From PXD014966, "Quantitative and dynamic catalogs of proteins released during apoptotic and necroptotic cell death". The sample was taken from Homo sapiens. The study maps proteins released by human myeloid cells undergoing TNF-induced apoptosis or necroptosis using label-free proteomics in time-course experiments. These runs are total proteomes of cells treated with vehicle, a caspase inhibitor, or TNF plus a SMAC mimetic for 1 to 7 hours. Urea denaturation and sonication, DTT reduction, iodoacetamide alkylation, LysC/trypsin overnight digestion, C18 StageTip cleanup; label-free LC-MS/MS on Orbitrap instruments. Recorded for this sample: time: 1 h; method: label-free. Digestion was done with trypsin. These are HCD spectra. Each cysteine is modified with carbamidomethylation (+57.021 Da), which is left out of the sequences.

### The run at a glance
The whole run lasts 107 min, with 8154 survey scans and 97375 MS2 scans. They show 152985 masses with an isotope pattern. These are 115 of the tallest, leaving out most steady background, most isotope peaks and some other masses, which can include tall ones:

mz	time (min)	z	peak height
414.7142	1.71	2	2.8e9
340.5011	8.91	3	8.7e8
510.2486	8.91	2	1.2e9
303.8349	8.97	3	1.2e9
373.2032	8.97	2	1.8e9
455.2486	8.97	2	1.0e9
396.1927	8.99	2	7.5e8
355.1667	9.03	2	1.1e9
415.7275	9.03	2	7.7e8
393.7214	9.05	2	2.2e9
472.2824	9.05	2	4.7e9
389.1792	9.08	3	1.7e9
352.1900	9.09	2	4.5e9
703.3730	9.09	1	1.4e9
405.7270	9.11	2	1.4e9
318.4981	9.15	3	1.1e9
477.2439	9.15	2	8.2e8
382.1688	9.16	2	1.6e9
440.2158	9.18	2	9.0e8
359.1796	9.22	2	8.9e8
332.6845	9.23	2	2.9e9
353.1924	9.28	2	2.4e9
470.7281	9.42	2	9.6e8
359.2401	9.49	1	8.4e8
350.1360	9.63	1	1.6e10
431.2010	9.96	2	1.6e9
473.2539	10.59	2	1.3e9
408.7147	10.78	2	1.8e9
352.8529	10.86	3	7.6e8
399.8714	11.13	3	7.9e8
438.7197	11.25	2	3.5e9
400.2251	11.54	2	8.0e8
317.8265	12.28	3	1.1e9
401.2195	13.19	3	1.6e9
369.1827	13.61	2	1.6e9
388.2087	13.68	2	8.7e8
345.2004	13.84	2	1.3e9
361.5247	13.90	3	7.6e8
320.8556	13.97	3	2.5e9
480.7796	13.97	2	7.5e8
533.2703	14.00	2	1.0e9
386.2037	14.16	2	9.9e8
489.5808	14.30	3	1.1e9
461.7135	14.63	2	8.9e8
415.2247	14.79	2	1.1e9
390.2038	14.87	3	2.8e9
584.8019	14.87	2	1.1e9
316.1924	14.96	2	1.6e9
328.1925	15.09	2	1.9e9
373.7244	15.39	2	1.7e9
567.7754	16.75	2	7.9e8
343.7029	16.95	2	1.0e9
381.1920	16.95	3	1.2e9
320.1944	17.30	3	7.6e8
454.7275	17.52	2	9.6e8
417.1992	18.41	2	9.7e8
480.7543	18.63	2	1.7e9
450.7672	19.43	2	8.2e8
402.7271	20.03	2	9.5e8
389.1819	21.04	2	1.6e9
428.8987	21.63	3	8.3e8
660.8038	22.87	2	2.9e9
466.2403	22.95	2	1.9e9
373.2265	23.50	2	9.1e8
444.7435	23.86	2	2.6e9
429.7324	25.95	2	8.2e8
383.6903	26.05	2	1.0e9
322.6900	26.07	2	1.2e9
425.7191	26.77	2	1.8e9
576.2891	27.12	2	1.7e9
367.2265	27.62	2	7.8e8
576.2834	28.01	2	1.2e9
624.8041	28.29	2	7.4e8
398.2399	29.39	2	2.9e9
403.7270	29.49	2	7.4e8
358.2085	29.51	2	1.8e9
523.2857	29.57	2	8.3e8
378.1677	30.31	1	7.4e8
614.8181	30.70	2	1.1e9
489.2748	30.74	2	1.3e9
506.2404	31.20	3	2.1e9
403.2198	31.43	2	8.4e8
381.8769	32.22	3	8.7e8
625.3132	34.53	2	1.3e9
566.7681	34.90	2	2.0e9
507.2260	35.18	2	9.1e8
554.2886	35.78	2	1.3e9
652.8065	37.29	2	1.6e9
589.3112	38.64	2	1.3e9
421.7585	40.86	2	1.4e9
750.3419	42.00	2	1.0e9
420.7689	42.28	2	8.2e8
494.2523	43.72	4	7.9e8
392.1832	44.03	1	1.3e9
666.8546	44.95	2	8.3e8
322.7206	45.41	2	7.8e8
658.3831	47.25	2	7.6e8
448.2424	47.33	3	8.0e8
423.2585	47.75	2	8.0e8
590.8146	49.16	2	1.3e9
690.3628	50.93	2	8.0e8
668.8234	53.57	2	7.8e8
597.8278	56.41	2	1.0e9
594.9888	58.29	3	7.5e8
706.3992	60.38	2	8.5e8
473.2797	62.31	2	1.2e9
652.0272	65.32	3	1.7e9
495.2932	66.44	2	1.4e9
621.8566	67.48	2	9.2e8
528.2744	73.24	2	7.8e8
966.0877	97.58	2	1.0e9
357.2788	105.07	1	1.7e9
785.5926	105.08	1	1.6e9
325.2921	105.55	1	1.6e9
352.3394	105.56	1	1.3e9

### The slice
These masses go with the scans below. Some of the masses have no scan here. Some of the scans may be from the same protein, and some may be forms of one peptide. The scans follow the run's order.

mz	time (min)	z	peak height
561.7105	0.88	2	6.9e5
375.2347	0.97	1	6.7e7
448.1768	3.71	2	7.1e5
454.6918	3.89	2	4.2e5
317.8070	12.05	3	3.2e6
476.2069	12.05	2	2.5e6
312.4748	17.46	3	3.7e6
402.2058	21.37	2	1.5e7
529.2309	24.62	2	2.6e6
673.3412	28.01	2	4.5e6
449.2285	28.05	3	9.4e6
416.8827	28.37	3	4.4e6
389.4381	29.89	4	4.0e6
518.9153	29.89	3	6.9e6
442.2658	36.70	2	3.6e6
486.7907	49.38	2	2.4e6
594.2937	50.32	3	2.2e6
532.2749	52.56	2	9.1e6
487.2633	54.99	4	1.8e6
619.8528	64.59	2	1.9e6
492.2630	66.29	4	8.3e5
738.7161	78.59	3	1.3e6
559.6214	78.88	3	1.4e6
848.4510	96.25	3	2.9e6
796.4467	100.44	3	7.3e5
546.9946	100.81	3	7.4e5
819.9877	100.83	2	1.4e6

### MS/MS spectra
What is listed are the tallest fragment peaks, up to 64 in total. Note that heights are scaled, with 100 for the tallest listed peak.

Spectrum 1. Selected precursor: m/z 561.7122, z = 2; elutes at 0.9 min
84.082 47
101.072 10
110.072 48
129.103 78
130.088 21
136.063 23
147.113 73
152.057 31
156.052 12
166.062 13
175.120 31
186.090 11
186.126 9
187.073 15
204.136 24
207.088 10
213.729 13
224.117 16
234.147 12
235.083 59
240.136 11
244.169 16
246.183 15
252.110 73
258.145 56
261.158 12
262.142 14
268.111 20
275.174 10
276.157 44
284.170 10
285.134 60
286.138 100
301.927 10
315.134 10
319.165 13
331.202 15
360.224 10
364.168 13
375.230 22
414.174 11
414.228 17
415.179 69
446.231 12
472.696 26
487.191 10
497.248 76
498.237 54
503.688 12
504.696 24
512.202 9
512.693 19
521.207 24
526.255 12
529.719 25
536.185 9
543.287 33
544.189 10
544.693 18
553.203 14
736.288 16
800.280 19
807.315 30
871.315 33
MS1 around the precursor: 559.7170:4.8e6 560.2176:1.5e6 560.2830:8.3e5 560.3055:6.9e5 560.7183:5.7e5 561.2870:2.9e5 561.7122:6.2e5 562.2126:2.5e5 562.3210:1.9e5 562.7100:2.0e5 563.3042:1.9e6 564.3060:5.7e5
Peak labels: 84.082: immonium K-17, 110.072: immonium H, 129.103: y(1)-18, 130.088: y(1)-17, 147.113: y(1), 186.126: y(2)-18, 204.136: y(2), 224.117: a(2), 235.083: b(2)-17, 252.110: b(2), 364.168: y(3), 472.696: y(8)-64^2, 504.696: y(8)^2, 529.719: precursor-64^2, 553.203: precursor-17^2, 800.280: y(6), 807.315: y(7)-64, 871.315: y(7)
Candidates: {"NHACEM(ox)CGK": "firm, 99%"}

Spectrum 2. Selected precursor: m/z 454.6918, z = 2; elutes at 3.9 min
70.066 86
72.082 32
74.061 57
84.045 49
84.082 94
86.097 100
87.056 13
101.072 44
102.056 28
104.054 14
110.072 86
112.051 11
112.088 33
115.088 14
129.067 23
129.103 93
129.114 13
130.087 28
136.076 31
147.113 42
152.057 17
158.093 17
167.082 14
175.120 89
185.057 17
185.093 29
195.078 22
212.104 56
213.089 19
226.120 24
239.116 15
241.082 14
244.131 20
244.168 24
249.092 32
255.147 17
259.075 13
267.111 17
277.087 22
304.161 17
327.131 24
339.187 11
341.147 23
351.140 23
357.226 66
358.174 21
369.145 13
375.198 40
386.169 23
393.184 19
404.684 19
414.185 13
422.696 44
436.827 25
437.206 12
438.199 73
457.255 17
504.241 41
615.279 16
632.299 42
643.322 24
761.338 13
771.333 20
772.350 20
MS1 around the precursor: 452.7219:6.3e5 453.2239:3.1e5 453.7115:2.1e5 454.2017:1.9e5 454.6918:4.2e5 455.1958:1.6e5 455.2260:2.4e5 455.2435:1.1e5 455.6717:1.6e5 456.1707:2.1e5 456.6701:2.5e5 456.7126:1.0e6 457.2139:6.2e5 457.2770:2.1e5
Peak labels: 84.045: immonium E-18, 101.072: immonium Q, 102.056: immonium E, 104.054: immonium M, 112.088: immonium R-17, 129.114: immonium R, 158.093: y(1)-17, 175.120: y(1), 213.089: b(2)-64, 249.092: a(2), 259.075: b(2)-18, 277.087: b(2), 304.161: y(2), 341.147: b(3)-64, 358.174: y(3)-17, 375.198: y(3), 422.696: precursor-64^2, 504.241: y(4), 615.279: y(5)-17, 632.299: y(5), 761.338: y(6)
Candidates: {"M(ox)EQEAER": "firm, 99%"}

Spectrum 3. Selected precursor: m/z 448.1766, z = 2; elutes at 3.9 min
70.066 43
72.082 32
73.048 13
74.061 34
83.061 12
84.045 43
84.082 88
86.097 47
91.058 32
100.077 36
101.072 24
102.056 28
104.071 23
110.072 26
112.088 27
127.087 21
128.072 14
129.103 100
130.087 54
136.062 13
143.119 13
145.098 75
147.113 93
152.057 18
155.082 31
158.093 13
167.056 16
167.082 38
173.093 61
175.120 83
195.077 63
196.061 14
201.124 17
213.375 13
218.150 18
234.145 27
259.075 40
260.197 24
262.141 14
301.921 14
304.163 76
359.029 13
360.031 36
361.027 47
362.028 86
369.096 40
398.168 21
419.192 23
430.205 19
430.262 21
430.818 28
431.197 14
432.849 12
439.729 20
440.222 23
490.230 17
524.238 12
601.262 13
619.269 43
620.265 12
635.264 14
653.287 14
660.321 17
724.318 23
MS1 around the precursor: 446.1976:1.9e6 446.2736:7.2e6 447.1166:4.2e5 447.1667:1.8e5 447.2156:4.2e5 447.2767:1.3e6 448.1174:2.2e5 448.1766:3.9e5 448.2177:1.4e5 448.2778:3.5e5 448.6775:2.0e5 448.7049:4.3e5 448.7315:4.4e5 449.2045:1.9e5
Peak labels: 84.045: immonium E-18, 102.056: a(1), 112.088: immonium R-17, 158.093: y(1)-17, 175.120: y(1), 259.075: b(2)-18, 304.163: y(2), 419.192: y(3), 490.230: y(4), 601.262: y(5)-18, 619.269: y(5)
Candidates: {"EM(ox)EADER": "firm, 99%"}

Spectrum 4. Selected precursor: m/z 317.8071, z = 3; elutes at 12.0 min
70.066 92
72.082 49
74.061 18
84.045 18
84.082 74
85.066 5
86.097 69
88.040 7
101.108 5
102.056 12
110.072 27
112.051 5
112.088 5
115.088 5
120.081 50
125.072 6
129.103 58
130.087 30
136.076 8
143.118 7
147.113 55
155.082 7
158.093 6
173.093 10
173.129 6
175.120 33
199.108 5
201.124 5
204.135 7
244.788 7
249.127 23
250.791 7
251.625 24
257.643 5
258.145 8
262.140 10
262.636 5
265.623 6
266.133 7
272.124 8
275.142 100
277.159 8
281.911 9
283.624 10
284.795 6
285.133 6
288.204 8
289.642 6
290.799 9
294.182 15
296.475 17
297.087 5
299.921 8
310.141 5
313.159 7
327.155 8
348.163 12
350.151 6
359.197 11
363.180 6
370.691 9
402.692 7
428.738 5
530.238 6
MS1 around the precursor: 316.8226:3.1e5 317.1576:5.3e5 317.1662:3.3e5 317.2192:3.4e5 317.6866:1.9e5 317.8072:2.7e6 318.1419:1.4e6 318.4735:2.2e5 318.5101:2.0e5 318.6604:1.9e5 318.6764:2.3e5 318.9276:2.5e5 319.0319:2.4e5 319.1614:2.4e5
Peak labels: 70.066: immonium P, 74.061: y(1)^2, 84.045: immonium E-18, 84.082: immonium K-17, 101.108: immonium K, 102.056: immonium E, 110.072: immonium H, 120.081: immonium F, 129.103: y(1)-18, 130.087: y(1)-17, 147.113: y(1), 257.643: y(4)-64^2, 277.159: y(2)-17, 289.642: y(4)^2, 294.182: y(2), 296.475: precursor-64^3, 310.141: b(3)-64, 370.691: y(6)-64^2, 402.692: y(6)^2
Candidates: {"M(ox)PEM(ox)HFK": "good, 95%"}

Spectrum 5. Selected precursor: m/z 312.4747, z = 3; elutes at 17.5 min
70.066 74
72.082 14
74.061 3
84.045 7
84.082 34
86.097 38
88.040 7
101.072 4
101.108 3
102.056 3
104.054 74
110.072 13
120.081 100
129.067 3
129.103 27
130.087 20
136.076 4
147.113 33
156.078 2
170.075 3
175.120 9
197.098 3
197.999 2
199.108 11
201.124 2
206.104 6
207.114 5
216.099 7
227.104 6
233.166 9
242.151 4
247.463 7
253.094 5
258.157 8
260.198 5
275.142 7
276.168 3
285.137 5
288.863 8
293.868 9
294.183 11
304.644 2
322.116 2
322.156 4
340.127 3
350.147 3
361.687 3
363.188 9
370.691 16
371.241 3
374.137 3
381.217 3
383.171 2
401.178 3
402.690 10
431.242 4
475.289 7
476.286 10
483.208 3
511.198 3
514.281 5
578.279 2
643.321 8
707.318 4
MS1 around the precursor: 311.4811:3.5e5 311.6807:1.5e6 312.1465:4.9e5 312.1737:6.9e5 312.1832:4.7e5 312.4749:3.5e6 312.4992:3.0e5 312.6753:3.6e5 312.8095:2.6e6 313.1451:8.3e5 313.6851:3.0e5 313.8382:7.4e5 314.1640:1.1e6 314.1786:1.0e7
Compared with scan 4, the neutral mass is about 16.00 Da lighter. Recurring here: that scan's y(1), y(1)^2, y(2) and y(6)^2.
Peak labels: 70.066: immonium P, 74.061: y(1)^2, 84.045: immonium E-18, 84.082: immonium K-17, 101.108: immonium K, 102.056: immonium E, 104.054: immonium M, 110.072: immonium H, 120.081: immonium F, 129.103: y(1)-18, 130.087: y(1)-17, 147.113: y(1), 199.108: internal PE-28, 227.104: internal PE, 285.137: internal HF, 294.183: y(2), 370.691: y(6)-64^2, 374.137: internal PEM(ox), 402.690: y(6)^2, 431.242: y(3), 511.198: internal PEM(ox)H, 514.281: y(4)-64, 578.279: y(4), 643.321: y(5)-64, 707.318: y(5)
Candidates: {"MPEM(ox)HFK": "firm, 99%"}

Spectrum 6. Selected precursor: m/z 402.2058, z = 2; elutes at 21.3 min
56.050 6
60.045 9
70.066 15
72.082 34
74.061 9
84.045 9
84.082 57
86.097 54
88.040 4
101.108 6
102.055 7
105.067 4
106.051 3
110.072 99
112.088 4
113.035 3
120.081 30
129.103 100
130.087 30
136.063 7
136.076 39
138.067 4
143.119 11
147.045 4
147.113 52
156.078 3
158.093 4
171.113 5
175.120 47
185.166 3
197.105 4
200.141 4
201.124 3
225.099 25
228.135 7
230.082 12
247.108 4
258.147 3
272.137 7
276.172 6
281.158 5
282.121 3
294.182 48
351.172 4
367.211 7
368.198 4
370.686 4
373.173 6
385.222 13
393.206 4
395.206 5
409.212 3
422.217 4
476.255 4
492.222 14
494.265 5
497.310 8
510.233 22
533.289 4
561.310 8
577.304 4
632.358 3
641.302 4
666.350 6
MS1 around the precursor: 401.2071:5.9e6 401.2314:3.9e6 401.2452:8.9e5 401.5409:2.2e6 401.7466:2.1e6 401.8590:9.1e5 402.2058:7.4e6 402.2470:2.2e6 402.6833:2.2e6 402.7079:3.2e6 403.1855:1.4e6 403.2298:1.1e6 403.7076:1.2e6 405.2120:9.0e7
Peak labels: 60.045: immonium S, 84.082: immonium K-17, 86.097: immonium L/I, 88.040: immonium D, 101.108: immonium K, 110.072: immonium H, 120.081: immonium F, 129.103: y(1)-18, 130.087: y(1)-17, 143.119: internal GI-28, 147.113: y(1), 171.113: internal GI, 197.105: a(2), 225.099: b(2), 258.147: internal SGI, 276.172: y(2)-18, 281.158: y(5)-18^2, 282.121: b(3), 294.182: y(2), 367.211: a(4), 373.173: internal SGID, 393.206: precursor-18^2, 395.206: b(4), 409.212: y(3), 492.222: b(5)-18, 510.233: b(5), 561.310: y(5)-18, 666.350: y(6)
Candidates: {"HSGIDFK": "firm, 99%"}

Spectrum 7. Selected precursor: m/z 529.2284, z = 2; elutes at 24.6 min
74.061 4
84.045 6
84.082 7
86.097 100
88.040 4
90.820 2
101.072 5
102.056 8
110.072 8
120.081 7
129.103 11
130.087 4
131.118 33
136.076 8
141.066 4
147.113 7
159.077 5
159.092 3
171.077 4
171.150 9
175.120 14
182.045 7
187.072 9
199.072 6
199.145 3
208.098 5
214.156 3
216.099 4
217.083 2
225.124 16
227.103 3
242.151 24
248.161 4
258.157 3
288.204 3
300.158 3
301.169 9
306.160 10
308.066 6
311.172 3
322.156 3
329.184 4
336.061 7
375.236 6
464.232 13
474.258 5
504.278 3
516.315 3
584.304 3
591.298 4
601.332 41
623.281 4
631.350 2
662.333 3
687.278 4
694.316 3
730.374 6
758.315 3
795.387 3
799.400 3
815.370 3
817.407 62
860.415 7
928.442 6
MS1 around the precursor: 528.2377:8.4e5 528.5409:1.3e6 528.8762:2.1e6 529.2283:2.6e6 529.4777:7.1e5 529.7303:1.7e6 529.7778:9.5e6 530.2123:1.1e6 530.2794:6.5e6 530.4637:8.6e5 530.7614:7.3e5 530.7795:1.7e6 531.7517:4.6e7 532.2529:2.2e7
Peak labels: 74.061: immonium T, 84.045: immonium E-18, 84.082: immonium K-17, 88.040: a(1), 102.056: immonium E, 120.081: immonium F, 129.103: y(1)-18, 130.087: y(1)-17, 147.113: y(1), 199.072: b(2)-64, 248.161: y(2), 474.258: y(4), 795.387: y(7)
Candidates: {"DM(ox)SSFPETK": "good, 90%"}

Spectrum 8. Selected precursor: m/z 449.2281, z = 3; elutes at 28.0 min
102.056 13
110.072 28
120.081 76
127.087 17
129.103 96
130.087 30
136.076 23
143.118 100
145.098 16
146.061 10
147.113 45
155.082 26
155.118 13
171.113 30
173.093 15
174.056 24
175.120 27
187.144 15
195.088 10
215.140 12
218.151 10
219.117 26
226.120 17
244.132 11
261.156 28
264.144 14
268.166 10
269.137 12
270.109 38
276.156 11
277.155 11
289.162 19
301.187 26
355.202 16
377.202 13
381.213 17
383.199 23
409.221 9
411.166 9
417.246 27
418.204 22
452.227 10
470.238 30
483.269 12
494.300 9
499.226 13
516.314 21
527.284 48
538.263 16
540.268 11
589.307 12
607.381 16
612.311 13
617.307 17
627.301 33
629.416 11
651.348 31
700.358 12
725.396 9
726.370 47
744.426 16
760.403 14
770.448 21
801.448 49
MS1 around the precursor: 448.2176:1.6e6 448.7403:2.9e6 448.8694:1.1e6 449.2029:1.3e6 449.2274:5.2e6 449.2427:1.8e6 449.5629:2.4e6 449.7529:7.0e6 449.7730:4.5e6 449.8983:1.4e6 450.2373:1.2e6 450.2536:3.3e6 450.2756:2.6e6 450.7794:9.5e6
Peak labels: 102.056: immonium E, 120.081: immonium F, 129.103: y(1)-18, 130.087: y(1)-17, 147.113: y(1), 264.144: y(5)^2, 301.187: y(3), 452.227: b(4)-18, 470.238: b(4), 527.284: y(5), 589.307: a(5), 617.307: b(5)
Candidates: {"RPESFTTPEGPK": "firm, 99%"}

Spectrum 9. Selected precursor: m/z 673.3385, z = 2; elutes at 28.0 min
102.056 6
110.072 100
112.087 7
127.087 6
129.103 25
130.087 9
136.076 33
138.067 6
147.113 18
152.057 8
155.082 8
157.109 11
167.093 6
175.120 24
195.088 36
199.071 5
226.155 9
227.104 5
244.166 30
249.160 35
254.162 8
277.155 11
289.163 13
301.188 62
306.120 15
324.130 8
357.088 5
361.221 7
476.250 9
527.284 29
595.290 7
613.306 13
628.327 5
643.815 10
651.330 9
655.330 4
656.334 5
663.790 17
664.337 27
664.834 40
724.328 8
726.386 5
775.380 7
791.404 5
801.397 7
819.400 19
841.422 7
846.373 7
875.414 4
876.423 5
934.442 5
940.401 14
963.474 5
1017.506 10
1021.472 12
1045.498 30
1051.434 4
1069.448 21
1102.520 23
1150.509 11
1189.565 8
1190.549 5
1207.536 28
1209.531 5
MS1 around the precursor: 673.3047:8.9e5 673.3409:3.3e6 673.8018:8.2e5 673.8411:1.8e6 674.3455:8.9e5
The same neutral mass as scan 8, at another charge and at about the same time. Shared peaks include that scan's y(1), y(3) and y(5).
Peak labels: 102.056: immonium E, 112.087: immonium R-17, 129.103: y(1)-18, 130.087: y(1)-17, 147.113: y(1), 226.155: y(2)-18, 244.166: y(2), 254.162: b(2), 301.188: y(3), 527.284: y(5), 595.290: y(11)^2, 628.327: y(6), 664.337: precursor-18^2, 664.834: precursor-17^2, 791.404: a(7), 801.397: b(7)-18, 819.400: b(7), 963.474: y(9), 1017.506: a(9), 1045.498: b(9), 1102.520: b(10), 1189.565: y(11)
Candidates: {"RPESFTTPEGPK": "firm, 99%"}

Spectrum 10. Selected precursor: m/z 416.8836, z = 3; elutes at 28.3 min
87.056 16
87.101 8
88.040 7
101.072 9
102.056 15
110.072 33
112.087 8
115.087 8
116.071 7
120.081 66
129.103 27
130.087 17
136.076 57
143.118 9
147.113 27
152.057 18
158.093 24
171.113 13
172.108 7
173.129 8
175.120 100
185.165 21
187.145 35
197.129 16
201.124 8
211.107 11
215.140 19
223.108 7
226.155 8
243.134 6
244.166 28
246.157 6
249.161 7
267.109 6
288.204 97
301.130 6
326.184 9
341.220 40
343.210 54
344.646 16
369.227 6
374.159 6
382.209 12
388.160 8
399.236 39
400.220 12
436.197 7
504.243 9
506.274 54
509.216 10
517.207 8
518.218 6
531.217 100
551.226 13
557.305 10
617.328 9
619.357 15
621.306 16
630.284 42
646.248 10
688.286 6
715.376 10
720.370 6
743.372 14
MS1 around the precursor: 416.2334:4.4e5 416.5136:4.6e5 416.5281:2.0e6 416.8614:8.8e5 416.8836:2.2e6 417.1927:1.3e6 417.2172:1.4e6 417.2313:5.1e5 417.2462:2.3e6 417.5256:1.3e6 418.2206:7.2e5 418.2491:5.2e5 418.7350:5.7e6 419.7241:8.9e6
Peak labels: 88.040: immonium D, 112.087: immonium R-17, 136.076: immonium Y, 158.093: y(1)-17, 172.108: y(3)^2, 175.120: y(1), 246.157: y(2), 326.184: y(3)-17, 343.210: y(3), 506.274: y(4), 531.217: b(5), 619.357: y(5), 630.284: b(6), 715.376: a(7), 743.372: b(7)
Candidates: {"RDGSDVIYPAR": "firm, 99%"}
Further peaks fit a co-eluting peptide: SYHEEFNPPK, 3+, precursor 416.53. Ions: 147.113: y(1), 244.166: y(2), 341.220: y(3), 388.160: b(3), 517.207: b(4), 646.248: b(5)

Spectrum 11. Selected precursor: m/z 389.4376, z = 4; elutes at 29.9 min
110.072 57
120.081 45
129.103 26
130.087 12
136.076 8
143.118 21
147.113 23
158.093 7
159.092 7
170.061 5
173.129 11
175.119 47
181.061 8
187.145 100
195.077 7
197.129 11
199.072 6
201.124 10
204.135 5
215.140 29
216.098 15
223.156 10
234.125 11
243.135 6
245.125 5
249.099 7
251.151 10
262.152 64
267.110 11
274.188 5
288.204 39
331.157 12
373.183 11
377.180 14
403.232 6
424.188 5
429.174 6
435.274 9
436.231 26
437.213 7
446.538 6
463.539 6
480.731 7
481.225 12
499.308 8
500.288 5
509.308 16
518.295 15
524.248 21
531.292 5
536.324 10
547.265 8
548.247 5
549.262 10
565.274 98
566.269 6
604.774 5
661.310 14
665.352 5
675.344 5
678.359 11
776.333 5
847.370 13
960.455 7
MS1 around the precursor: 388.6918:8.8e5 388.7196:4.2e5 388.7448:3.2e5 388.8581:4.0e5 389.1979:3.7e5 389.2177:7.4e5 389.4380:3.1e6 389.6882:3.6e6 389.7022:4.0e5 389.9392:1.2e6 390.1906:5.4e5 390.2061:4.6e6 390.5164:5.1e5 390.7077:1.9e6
Peak labels: 110.072: immonium H, 120.081: immonium F, 158.093: y(1)-17, 173.129: a(2), 175.119: y(1), 201.124: b(2), 245.125: y(2)-17, 262.152: y(2), 331.157: y(5)^2, 377.180: y(3), 424.188: y(7)^2, 437.213: internal HLAD, 480.731: y(8)^2, 481.225: y(12)^3, 524.248: y(4), 549.262: y(9)^2, 604.774: y(10)-18^2, 661.310: y(5), 776.333: y(6), 847.370: y(7), 960.455: y(8)
Candidates: {"ISQEHLADHFDSR": "firm, 99%"}

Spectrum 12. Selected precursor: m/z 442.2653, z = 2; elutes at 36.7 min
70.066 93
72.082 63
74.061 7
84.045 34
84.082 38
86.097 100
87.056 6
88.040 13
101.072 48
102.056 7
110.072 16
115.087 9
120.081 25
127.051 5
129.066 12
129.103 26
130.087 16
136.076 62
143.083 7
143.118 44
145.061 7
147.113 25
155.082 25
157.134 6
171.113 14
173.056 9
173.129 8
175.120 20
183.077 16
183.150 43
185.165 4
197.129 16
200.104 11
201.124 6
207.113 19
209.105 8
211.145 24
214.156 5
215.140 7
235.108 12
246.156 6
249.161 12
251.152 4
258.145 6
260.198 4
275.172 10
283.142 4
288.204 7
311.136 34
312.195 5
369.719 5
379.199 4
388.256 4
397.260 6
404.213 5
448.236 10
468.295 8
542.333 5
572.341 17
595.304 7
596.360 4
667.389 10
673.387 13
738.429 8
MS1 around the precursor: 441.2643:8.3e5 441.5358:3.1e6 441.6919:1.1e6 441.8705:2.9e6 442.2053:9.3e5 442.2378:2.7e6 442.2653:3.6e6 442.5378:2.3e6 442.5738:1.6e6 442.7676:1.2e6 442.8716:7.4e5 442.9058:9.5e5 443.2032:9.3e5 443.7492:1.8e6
Peak labels: 70.066: immonium P, 74.061: immonium T, 84.082: immonium K-17, 86.097: immonium L/I, 129.103: y(1)-18, 130.087: y(1)-17, 147.113: y(1), 183.150: a(2), 201.124: y(2)-17, 211.145: b(2), 258.145: y(3)-17, 275.172: y(3), 312.195: b(3), 388.256: y(4), 572.341: y(6), 673.387: y(7)
Candidates: {"PLTPSIGAK": "fair, 70%"}

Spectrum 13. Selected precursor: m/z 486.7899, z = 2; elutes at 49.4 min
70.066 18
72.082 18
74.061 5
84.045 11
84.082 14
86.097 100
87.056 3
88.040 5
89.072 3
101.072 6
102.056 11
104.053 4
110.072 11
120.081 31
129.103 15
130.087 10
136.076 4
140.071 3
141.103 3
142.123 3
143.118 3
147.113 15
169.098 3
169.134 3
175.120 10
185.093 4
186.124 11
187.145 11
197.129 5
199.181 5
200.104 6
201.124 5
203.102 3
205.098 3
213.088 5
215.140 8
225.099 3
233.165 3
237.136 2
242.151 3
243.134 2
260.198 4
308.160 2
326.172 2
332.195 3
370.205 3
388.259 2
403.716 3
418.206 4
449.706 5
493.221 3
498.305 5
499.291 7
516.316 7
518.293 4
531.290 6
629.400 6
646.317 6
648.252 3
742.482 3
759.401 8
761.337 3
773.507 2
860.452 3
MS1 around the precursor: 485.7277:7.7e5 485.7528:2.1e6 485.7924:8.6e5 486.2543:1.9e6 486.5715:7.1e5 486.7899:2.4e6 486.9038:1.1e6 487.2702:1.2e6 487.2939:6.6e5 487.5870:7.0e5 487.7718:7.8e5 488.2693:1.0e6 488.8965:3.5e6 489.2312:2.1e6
Peak labels: 74.061: immonium T, 84.045: immonium E-18, 84.082: immonium K-17, 86.097: immonium L/I, 101.072: immonium Q, 102.056: a(1), 129.103: y(1)-18, 130.087: y(1)-17, 147.113: y(1), 203.102: a(2), 213.088: b(2)-18, 260.198: y(2), 326.172: b(3)-18, 388.259: y(3), 498.305: y(4)-18, 499.291: y(4)-17, 516.316: y(4), 629.400: y(5), 742.482: y(6)
Candidates: {"ETLIQQIK": "good, 90%", "ETLIQQLK": "speculative, 10%"}
Mass alone cannot separate the I and L versions.

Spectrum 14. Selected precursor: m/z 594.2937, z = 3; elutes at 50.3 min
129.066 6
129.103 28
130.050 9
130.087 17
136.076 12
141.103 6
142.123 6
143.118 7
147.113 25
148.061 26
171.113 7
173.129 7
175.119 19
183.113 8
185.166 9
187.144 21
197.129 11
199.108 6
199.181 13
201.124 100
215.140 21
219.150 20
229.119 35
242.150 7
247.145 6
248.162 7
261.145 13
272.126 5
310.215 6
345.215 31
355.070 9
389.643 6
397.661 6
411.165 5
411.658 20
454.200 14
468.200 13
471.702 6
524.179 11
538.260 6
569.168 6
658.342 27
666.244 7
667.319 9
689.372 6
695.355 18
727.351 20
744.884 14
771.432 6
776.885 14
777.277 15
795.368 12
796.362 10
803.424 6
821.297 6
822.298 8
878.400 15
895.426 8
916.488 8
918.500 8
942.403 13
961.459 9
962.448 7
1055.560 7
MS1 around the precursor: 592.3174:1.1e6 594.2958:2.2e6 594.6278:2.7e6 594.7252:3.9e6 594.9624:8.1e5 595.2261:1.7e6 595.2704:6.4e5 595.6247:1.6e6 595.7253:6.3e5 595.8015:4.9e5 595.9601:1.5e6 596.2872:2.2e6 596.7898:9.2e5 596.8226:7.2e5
Peak labels: 129.103: y(1)-18, 130.087: y(1)-17, 147.113: y(1), 201.124: a(2), 229.119: b(2), 248.162: y(2), 345.215: y(3), 658.342: y(6), 695.355: y(13)-64^2, 727.351: y(13)^2, 744.884: y(14)-64^2, 771.432: y(7), 776.885: y(14)^2, 918.500: y(8), 1055.560: y(9)
Candidates: {"DLVGM(ox)GHHFLPSEPTK": "firm, 99%"}

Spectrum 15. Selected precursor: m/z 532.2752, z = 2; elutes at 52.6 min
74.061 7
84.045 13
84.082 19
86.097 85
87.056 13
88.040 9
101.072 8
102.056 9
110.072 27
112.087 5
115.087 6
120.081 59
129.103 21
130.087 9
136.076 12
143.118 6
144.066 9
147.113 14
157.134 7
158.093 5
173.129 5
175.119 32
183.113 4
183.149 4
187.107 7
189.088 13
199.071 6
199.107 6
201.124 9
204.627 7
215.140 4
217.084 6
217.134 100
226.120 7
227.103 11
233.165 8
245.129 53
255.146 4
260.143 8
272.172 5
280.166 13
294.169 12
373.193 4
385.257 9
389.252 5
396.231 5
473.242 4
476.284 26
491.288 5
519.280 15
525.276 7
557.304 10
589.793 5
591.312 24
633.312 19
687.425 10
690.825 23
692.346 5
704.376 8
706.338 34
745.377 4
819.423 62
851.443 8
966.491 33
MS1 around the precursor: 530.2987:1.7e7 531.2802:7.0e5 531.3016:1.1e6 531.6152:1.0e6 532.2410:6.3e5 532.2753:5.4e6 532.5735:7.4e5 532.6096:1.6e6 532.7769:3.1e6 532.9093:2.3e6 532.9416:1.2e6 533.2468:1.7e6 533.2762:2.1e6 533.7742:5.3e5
Peak labels: 74.061: immonium T, 86.097: immonium L/I, 88.040: immonium D, 112.087: immonium R-17, 120.081: immonium F, 158.093: y(1)-17, 175.119: y(1), 189.088: internal ST, 215.140: internal TL, 217.134: a(2), 245.129: b(2), 389.252: y(3), 473.242: b(4), 476.284: y(4), 591.312: y(5), 706.338: y(6), 819.423: y(7), 966.491: y(8)
Candidates: {"PFLDDSTLR": "firm, 99%"}

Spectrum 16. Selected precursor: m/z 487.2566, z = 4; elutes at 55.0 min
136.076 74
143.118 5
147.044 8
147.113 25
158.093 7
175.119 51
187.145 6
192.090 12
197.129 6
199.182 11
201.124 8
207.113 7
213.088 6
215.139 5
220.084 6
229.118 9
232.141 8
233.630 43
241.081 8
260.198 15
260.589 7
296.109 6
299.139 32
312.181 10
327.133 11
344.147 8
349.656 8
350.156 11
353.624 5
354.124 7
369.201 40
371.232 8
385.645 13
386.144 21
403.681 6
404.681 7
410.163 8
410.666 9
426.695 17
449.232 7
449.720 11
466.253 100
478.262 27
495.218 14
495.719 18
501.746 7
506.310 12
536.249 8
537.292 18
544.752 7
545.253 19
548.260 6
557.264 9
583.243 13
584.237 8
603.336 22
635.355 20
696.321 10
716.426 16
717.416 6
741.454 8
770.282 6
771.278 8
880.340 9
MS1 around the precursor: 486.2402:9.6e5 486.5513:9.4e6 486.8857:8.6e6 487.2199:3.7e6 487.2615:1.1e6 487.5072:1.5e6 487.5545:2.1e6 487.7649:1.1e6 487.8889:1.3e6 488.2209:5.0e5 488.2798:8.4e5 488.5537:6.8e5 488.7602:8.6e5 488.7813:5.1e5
Peak labels: 158.093: a(2), 175.119: y(1), 449.720: b(8)^2, 506.310: y(4), 548.260: b(10)-18^2, 557.264: b(5), 635.355: y(5)
Candidates: {"ANHPHNVQSQVVEAFIR": "good, 90%"}

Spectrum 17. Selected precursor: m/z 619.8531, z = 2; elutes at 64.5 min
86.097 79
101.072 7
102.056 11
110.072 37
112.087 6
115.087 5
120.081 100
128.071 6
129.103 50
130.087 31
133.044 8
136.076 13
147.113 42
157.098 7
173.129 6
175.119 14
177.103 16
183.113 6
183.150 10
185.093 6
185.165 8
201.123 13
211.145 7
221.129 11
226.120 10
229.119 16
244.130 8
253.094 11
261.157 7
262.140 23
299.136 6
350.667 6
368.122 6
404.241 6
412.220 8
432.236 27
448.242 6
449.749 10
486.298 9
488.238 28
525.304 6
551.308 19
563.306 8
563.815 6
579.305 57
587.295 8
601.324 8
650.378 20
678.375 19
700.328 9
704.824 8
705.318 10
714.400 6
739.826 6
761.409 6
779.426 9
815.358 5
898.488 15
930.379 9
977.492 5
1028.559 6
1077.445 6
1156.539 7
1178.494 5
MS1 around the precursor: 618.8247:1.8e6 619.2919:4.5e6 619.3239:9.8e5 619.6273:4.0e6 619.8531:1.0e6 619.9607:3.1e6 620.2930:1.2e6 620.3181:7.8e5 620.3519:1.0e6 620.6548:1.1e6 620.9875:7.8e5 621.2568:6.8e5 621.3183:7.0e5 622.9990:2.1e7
Peak labels: 86.097: immonium L/I, 102.056: immonium E, 129.103: y(1)-18, 130.087: y(1)-17, 147.113: y(1), 183.150: a(2), 211.145: b(2), 244.130: y(2)-18, 262.140: y(2), 299.136: internal PSN, 412.220: b(4), 488.238: y(4), 525.304: b(5), 563.306: y(10)^2, 601.324: y(5), 714.400: y(6), 1028.559: y(9)
Candidates: {"IPSNILLPEDK": "firm, 99%"}
Further peaks fit a co-eluting peptide: RGFAFVTFDDHDSVDK, 3+, precursor 619.29. Ions: 432.236: b(4), 448.242: y(4), 579.305: b(5), 678.375: b(6), 700.328: y(6), 779.426: b(7), 815.358: y(7), 930.379: y(8), 1077.445: y(9), 1156.539: b(10), 1178.494: y(10)

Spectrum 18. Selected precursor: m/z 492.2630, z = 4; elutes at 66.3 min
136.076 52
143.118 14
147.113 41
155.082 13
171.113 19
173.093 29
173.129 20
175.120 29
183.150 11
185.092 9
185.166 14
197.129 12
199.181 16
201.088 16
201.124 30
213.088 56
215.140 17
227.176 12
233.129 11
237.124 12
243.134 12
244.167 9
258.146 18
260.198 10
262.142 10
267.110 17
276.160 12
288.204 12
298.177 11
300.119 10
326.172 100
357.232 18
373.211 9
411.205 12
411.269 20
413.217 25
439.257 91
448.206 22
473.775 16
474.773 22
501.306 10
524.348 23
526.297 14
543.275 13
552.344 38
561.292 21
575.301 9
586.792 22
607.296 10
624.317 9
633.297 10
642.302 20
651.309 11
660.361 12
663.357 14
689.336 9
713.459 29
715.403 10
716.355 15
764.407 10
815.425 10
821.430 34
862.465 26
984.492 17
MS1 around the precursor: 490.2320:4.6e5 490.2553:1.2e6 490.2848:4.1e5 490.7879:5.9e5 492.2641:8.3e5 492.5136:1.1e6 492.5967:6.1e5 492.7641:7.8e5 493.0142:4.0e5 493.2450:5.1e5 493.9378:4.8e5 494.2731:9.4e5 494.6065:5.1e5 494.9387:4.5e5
Peak labels: 136.076: immonium Y, 147.113: y(1), 185.092: a(2), 199.181: internal IL-28, 213.088: b(2), 215.140: internal IE-28, 227.176: internal IL, 243.134: internal IE, 258.146: y(2)-18, 267.110: internal HE, 276.160: y(2), 298.177: a(3), 326.172: b(3), 413.217: y(3), 439.257: b(4), 524.348: a(5), 526.297: y(4), 543.275: y(9)^2, 552.344: b(5), 586.792: y(10)^2, 642.302: y(11)-18^2, 651.309: y(11)^2, 663.357: y(5), 764.407: y(6), 821.430: y(7), 984.492: y(8)
Candidates: {"PDILIIESTYGTHIHEK": "firm, 99%"}

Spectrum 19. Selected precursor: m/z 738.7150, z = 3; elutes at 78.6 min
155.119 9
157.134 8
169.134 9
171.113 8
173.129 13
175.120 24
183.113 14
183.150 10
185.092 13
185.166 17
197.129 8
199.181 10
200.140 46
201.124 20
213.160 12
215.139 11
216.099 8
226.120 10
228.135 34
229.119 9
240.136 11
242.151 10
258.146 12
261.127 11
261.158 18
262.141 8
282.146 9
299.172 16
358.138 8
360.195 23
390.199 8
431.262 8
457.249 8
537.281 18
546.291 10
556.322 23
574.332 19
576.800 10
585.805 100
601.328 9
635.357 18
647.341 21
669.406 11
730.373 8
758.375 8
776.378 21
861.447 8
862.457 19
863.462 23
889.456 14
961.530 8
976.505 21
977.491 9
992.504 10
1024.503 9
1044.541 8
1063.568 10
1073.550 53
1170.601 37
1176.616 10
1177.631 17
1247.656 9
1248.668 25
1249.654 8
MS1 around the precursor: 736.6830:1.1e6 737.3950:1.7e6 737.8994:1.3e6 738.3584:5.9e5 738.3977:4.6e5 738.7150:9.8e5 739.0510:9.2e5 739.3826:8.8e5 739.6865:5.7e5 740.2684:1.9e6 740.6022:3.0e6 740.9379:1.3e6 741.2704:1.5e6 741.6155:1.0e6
Peak labels: 173.129: internal SL-28, 183.113: internal SL-18, 185.092: internal PS, 185.166: a(2), 197.129: internal LT-18, 200.140: internal VQ-28, 201.124: internal SL, 213.160: b(2), 215.139: internal LT, 228.135: internal VQ, 240.136: internal TGV-18, 242.151: internal LQ, 258.146: internal TGV, 261.127: internal LM(ox), 262.141: y(2), 282.146: internal PPS, 358.138: internal QND, 360.195: b(3), 390.199: y(3), 537.281: y(10)^2, 546.291: y(5), 556.322: b(5)-18, 574.332: b(5), 576.800: y(11)-18^2, 585.805: y(11)^2, 647.341: y(6), 669.406: b(6)-18, 758.375: y(7)-18, 776.378: y(7), 889.456: y(8), 976.505: y(9), 992.504: y(18)-18^2, 1044.541: b(9), 1073.550: y(10), 1170.601: y(11)
Candidates: {"VLM(ox)LTLQNDPPSLETGVQDK": "firm, 99%"}

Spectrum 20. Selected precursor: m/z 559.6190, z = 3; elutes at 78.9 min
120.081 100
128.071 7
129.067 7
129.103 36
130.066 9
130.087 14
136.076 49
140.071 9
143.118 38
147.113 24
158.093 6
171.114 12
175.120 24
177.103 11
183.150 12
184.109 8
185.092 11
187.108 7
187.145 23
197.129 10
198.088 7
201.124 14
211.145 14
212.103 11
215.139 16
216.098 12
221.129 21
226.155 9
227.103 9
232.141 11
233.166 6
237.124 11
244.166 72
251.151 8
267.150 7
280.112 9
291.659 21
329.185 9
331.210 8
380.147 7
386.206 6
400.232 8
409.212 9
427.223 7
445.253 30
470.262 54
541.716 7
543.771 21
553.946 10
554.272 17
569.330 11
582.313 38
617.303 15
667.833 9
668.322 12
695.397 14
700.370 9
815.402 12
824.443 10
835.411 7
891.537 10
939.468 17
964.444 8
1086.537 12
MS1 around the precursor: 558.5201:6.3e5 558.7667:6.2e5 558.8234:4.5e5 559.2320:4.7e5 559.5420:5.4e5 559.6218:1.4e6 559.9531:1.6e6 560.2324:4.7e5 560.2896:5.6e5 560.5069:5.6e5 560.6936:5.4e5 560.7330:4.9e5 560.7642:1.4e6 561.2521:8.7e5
Peak labels: 120.081: immonium F, 158.093: y(1)-17, 175.120: y(1), 212.103: b(2)-18, 232.141: y(2), 291.659: y(5)^2, 331.210: y(3), 427.223: b(4)-17, 445.253: y(4), 543.771: y(9)^2, 553.946: precursor-17^3, 582.313: y(5), 617.303: y(10)^2, 667.833: y(11)^2, 695.397: y(6), 824.443: y(7), 939.468: y(8), 964.444: b(8)-18, 1086.537: y(9)
Candidates: {"QTLTFFDELHNVGR": "firm, 99%"}

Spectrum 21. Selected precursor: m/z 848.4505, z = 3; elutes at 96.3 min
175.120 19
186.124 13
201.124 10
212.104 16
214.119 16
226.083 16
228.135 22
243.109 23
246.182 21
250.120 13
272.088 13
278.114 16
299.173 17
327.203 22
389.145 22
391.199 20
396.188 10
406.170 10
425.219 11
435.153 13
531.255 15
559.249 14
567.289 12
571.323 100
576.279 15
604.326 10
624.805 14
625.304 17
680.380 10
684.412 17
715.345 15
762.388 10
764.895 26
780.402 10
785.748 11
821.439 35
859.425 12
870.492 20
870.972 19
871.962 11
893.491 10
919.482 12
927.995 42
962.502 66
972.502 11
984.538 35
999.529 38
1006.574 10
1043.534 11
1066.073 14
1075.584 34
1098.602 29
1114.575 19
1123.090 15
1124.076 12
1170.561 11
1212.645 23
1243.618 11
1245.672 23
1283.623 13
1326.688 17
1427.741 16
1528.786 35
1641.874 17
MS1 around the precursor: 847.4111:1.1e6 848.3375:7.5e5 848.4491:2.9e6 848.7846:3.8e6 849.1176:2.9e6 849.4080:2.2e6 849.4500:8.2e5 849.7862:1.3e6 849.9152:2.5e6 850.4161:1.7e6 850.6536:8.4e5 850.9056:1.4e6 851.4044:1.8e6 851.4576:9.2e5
Peak labels: 186.124: internal NV-28, 201.124: internal LS, 214.119: internal NV, 228.135: internal LN, 243.109: internal QN, 246.182: y(2), 250.120: internal NY-28, 278.114: internal NY, 299.173: b(3), 327.203: internal LNV, 391.199: internal NYL, 396.188: b(4)-17, 559.249: b(5)-17, 576.279: b(5), 762.388: y(6), 764.895: y(13)^2, 821.439: y(14)^2, 870.972: y(15)^2, 919.482: y(16)-17^2, 927.995: y(16)^2, 962.502: y(8), 984.538: y(17)^2, 1066.073: y(18)^2, 1075.584: y(9), 1098.602: b(10)-18, 1114.575: y(19)-17^2, 1123.090: y(19)^2, 1212.645: y(10), 1326.688: y(11), 1427.741: y(12), 1528.786: y(13), 1641.874: y(14)
Candidates: {"GLQNYLNVITTNHILSNCELVK": "firm, 99%"}

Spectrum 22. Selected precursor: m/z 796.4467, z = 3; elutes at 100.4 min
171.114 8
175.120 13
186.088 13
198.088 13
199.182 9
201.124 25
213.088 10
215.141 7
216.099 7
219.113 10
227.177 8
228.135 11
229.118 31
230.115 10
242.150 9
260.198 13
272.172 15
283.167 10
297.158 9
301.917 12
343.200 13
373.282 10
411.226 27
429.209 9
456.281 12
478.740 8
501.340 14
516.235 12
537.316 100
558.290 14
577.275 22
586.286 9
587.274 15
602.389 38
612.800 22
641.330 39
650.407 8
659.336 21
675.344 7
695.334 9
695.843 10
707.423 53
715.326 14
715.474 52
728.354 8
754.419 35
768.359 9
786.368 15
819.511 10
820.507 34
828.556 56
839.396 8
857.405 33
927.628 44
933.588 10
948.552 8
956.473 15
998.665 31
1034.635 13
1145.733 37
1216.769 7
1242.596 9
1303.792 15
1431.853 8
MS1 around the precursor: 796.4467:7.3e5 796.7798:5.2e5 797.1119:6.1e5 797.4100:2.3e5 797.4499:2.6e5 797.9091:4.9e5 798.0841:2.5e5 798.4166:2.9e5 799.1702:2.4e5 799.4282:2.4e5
Peak labels: 171.114: internal AV, 198.088: internal QS-18, 199.182: internal LL-28, 201.124: a(2), 215.141: internal LT, 216.099: internal QS, 219.113: internal AF, 227.177: internal LL, 228.135: internal VQ, 229.118: b(2), 230.115: internal TQ, 242.150: internal QL, 260.198: y(2), 343.200: internal LTQ, 373.282: y(3), 456.281: internal LLTQ, 501.340: y(4), 516.235: b(5), 587.274: b(6), 602.389: y(5), 707.423: y(13)-18^2, 715.326: b(7), 715.474: y(6), 768.359: b(8)-18, 786.368: b(8), 828.556: y(7), 839.396: b(9)-18, 857.405: b(9), 927.628: y(8), 956.473: b(10), 998.665: y(9), 1145.733: y(10), 1216.769: y(11), 1242.596: b(13), 1303.792: y(12), 1431.853: y(13)
Candidates: {"VETDAAQAAVQSAFAVLLTQLIK": "firm, 99%"}

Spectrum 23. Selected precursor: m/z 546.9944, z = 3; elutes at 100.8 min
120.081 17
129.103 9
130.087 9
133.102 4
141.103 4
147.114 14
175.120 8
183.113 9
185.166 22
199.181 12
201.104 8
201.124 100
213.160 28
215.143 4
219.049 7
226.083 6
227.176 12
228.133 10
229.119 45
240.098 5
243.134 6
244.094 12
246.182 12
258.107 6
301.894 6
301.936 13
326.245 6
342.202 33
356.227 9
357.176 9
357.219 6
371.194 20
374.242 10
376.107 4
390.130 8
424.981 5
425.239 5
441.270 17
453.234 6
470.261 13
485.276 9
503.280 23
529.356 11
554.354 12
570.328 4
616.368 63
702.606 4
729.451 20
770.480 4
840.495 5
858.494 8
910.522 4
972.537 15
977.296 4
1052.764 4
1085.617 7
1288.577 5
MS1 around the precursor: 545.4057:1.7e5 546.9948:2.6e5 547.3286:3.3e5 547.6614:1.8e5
Peak labels: 129.103: y(1)-18, 130.087: y(1)-17, 147.114: y(1), 185.166: internal LV-28, 199.181: internal LL-28, 201.124: a(2), 213.160: internal LV, 226.083: internal NE-18, 227.176: internal LL, 228.133: internal LN, 229.119: b(2), 240.098: internal EQ-18, 243.134: internal EI, 244.094: internal NE, 246.182: y(2), 258.107: internal EQ, 326.245: internal LLV, 342.202: b(3), 356.227: y(6)-18^2, 357.176: internal LNE, 357.219: y(3)-17, 371.194: internal LEQ, 374.242: y(3), 441.270: b(4), 470.261: internal LLNE, 485.276: y(4)-18, 503.280: y(4), 554.354: b(5), 616.368: y(5), 729.451: y(6), 840.495: y(7)-18, 858.494: y(7), 910.522: b(8), 972.537: y(8), 1085.617: y(9)
Candidates: {"DLLVLLNEILEQVK": "firm, 99%"}

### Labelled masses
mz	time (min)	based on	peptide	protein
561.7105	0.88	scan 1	NHACEM(ox)CGK	MAZ (or a close relative)
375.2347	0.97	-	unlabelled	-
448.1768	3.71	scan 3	EM(ox)EADER	RBM25
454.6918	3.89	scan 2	M(ox)EQEAER	RBM25
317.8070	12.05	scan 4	M(ox)PEM(ox)HFK	AHNAK
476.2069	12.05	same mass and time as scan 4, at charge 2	M(ox)PEM(ox)HFK	AHNAK
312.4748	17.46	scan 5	MPEM(ox)HFK	AHNAK
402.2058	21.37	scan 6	HSGIDFK	ILK
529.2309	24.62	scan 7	DM(ox)SSFPETK	PLCG1
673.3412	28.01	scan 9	RPESFTTPEGPK	SLBP
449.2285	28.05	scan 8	RPESFTTPEGPK	SLBP
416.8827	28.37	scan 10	RDGSDVIYPAR	DNAJB1
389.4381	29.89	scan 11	ISQEHLADHFDSR	PLCG1
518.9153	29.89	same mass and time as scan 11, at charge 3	ISQEHLADHFDSR	PLCG1
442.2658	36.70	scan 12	PLTPSIGAK (uncertain)	CDK13, if the peptide is right
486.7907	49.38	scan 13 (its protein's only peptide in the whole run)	ETLIQQIK	CLCA1 (or a close relative) (rests on one peptide)
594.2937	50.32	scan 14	DLVGM(ox)GHHFLPSEPTK	PHC2
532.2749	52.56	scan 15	PFLDDSTLR	PRPF3
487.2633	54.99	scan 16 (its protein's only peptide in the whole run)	ANHPHNVQSQVVEAFIR	CRADD (rests on one peptide)
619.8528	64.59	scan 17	IPSNILLPEDK	MIS12
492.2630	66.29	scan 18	PDILIIESTYGTHIHEK	CPSF3
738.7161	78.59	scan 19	VLM(ox)LTLQNDPPSLETGVQDK	OXSR1
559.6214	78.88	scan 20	QTLTFFDELHNVGR	MIS12
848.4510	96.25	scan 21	GLQNYLNVITTNHILSNCELVK	PXK
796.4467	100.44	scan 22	VETDAAQAAVQSAFAVLLTQLIK	CDK13
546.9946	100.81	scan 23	DLLVLLNEILEQVK	NCAPG
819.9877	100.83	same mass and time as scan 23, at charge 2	DLLVLLNEILEQVK	NCAPG

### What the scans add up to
- Scans 2 and 3: 2 peptides of RNA-binding protein 25 (RBM25, P49756). These scans cover residues 528-534 and 565-571 of its 843 residues.
- Scans 7 and 11: 2 peptides of 1-phosphatidylinositol 4,5-bisphosphate phosphodiesterase gamma-1 (PLCG1, P19174). These scans cover residues 979-987 and 1262-1274 of its 1290 residues.
- Scans 17 and 20: 2 peptides of Protein MIS12 homolog (MIS12, Q9H081). These scans cover residues 93-103 and 154-167 of its 205 residues.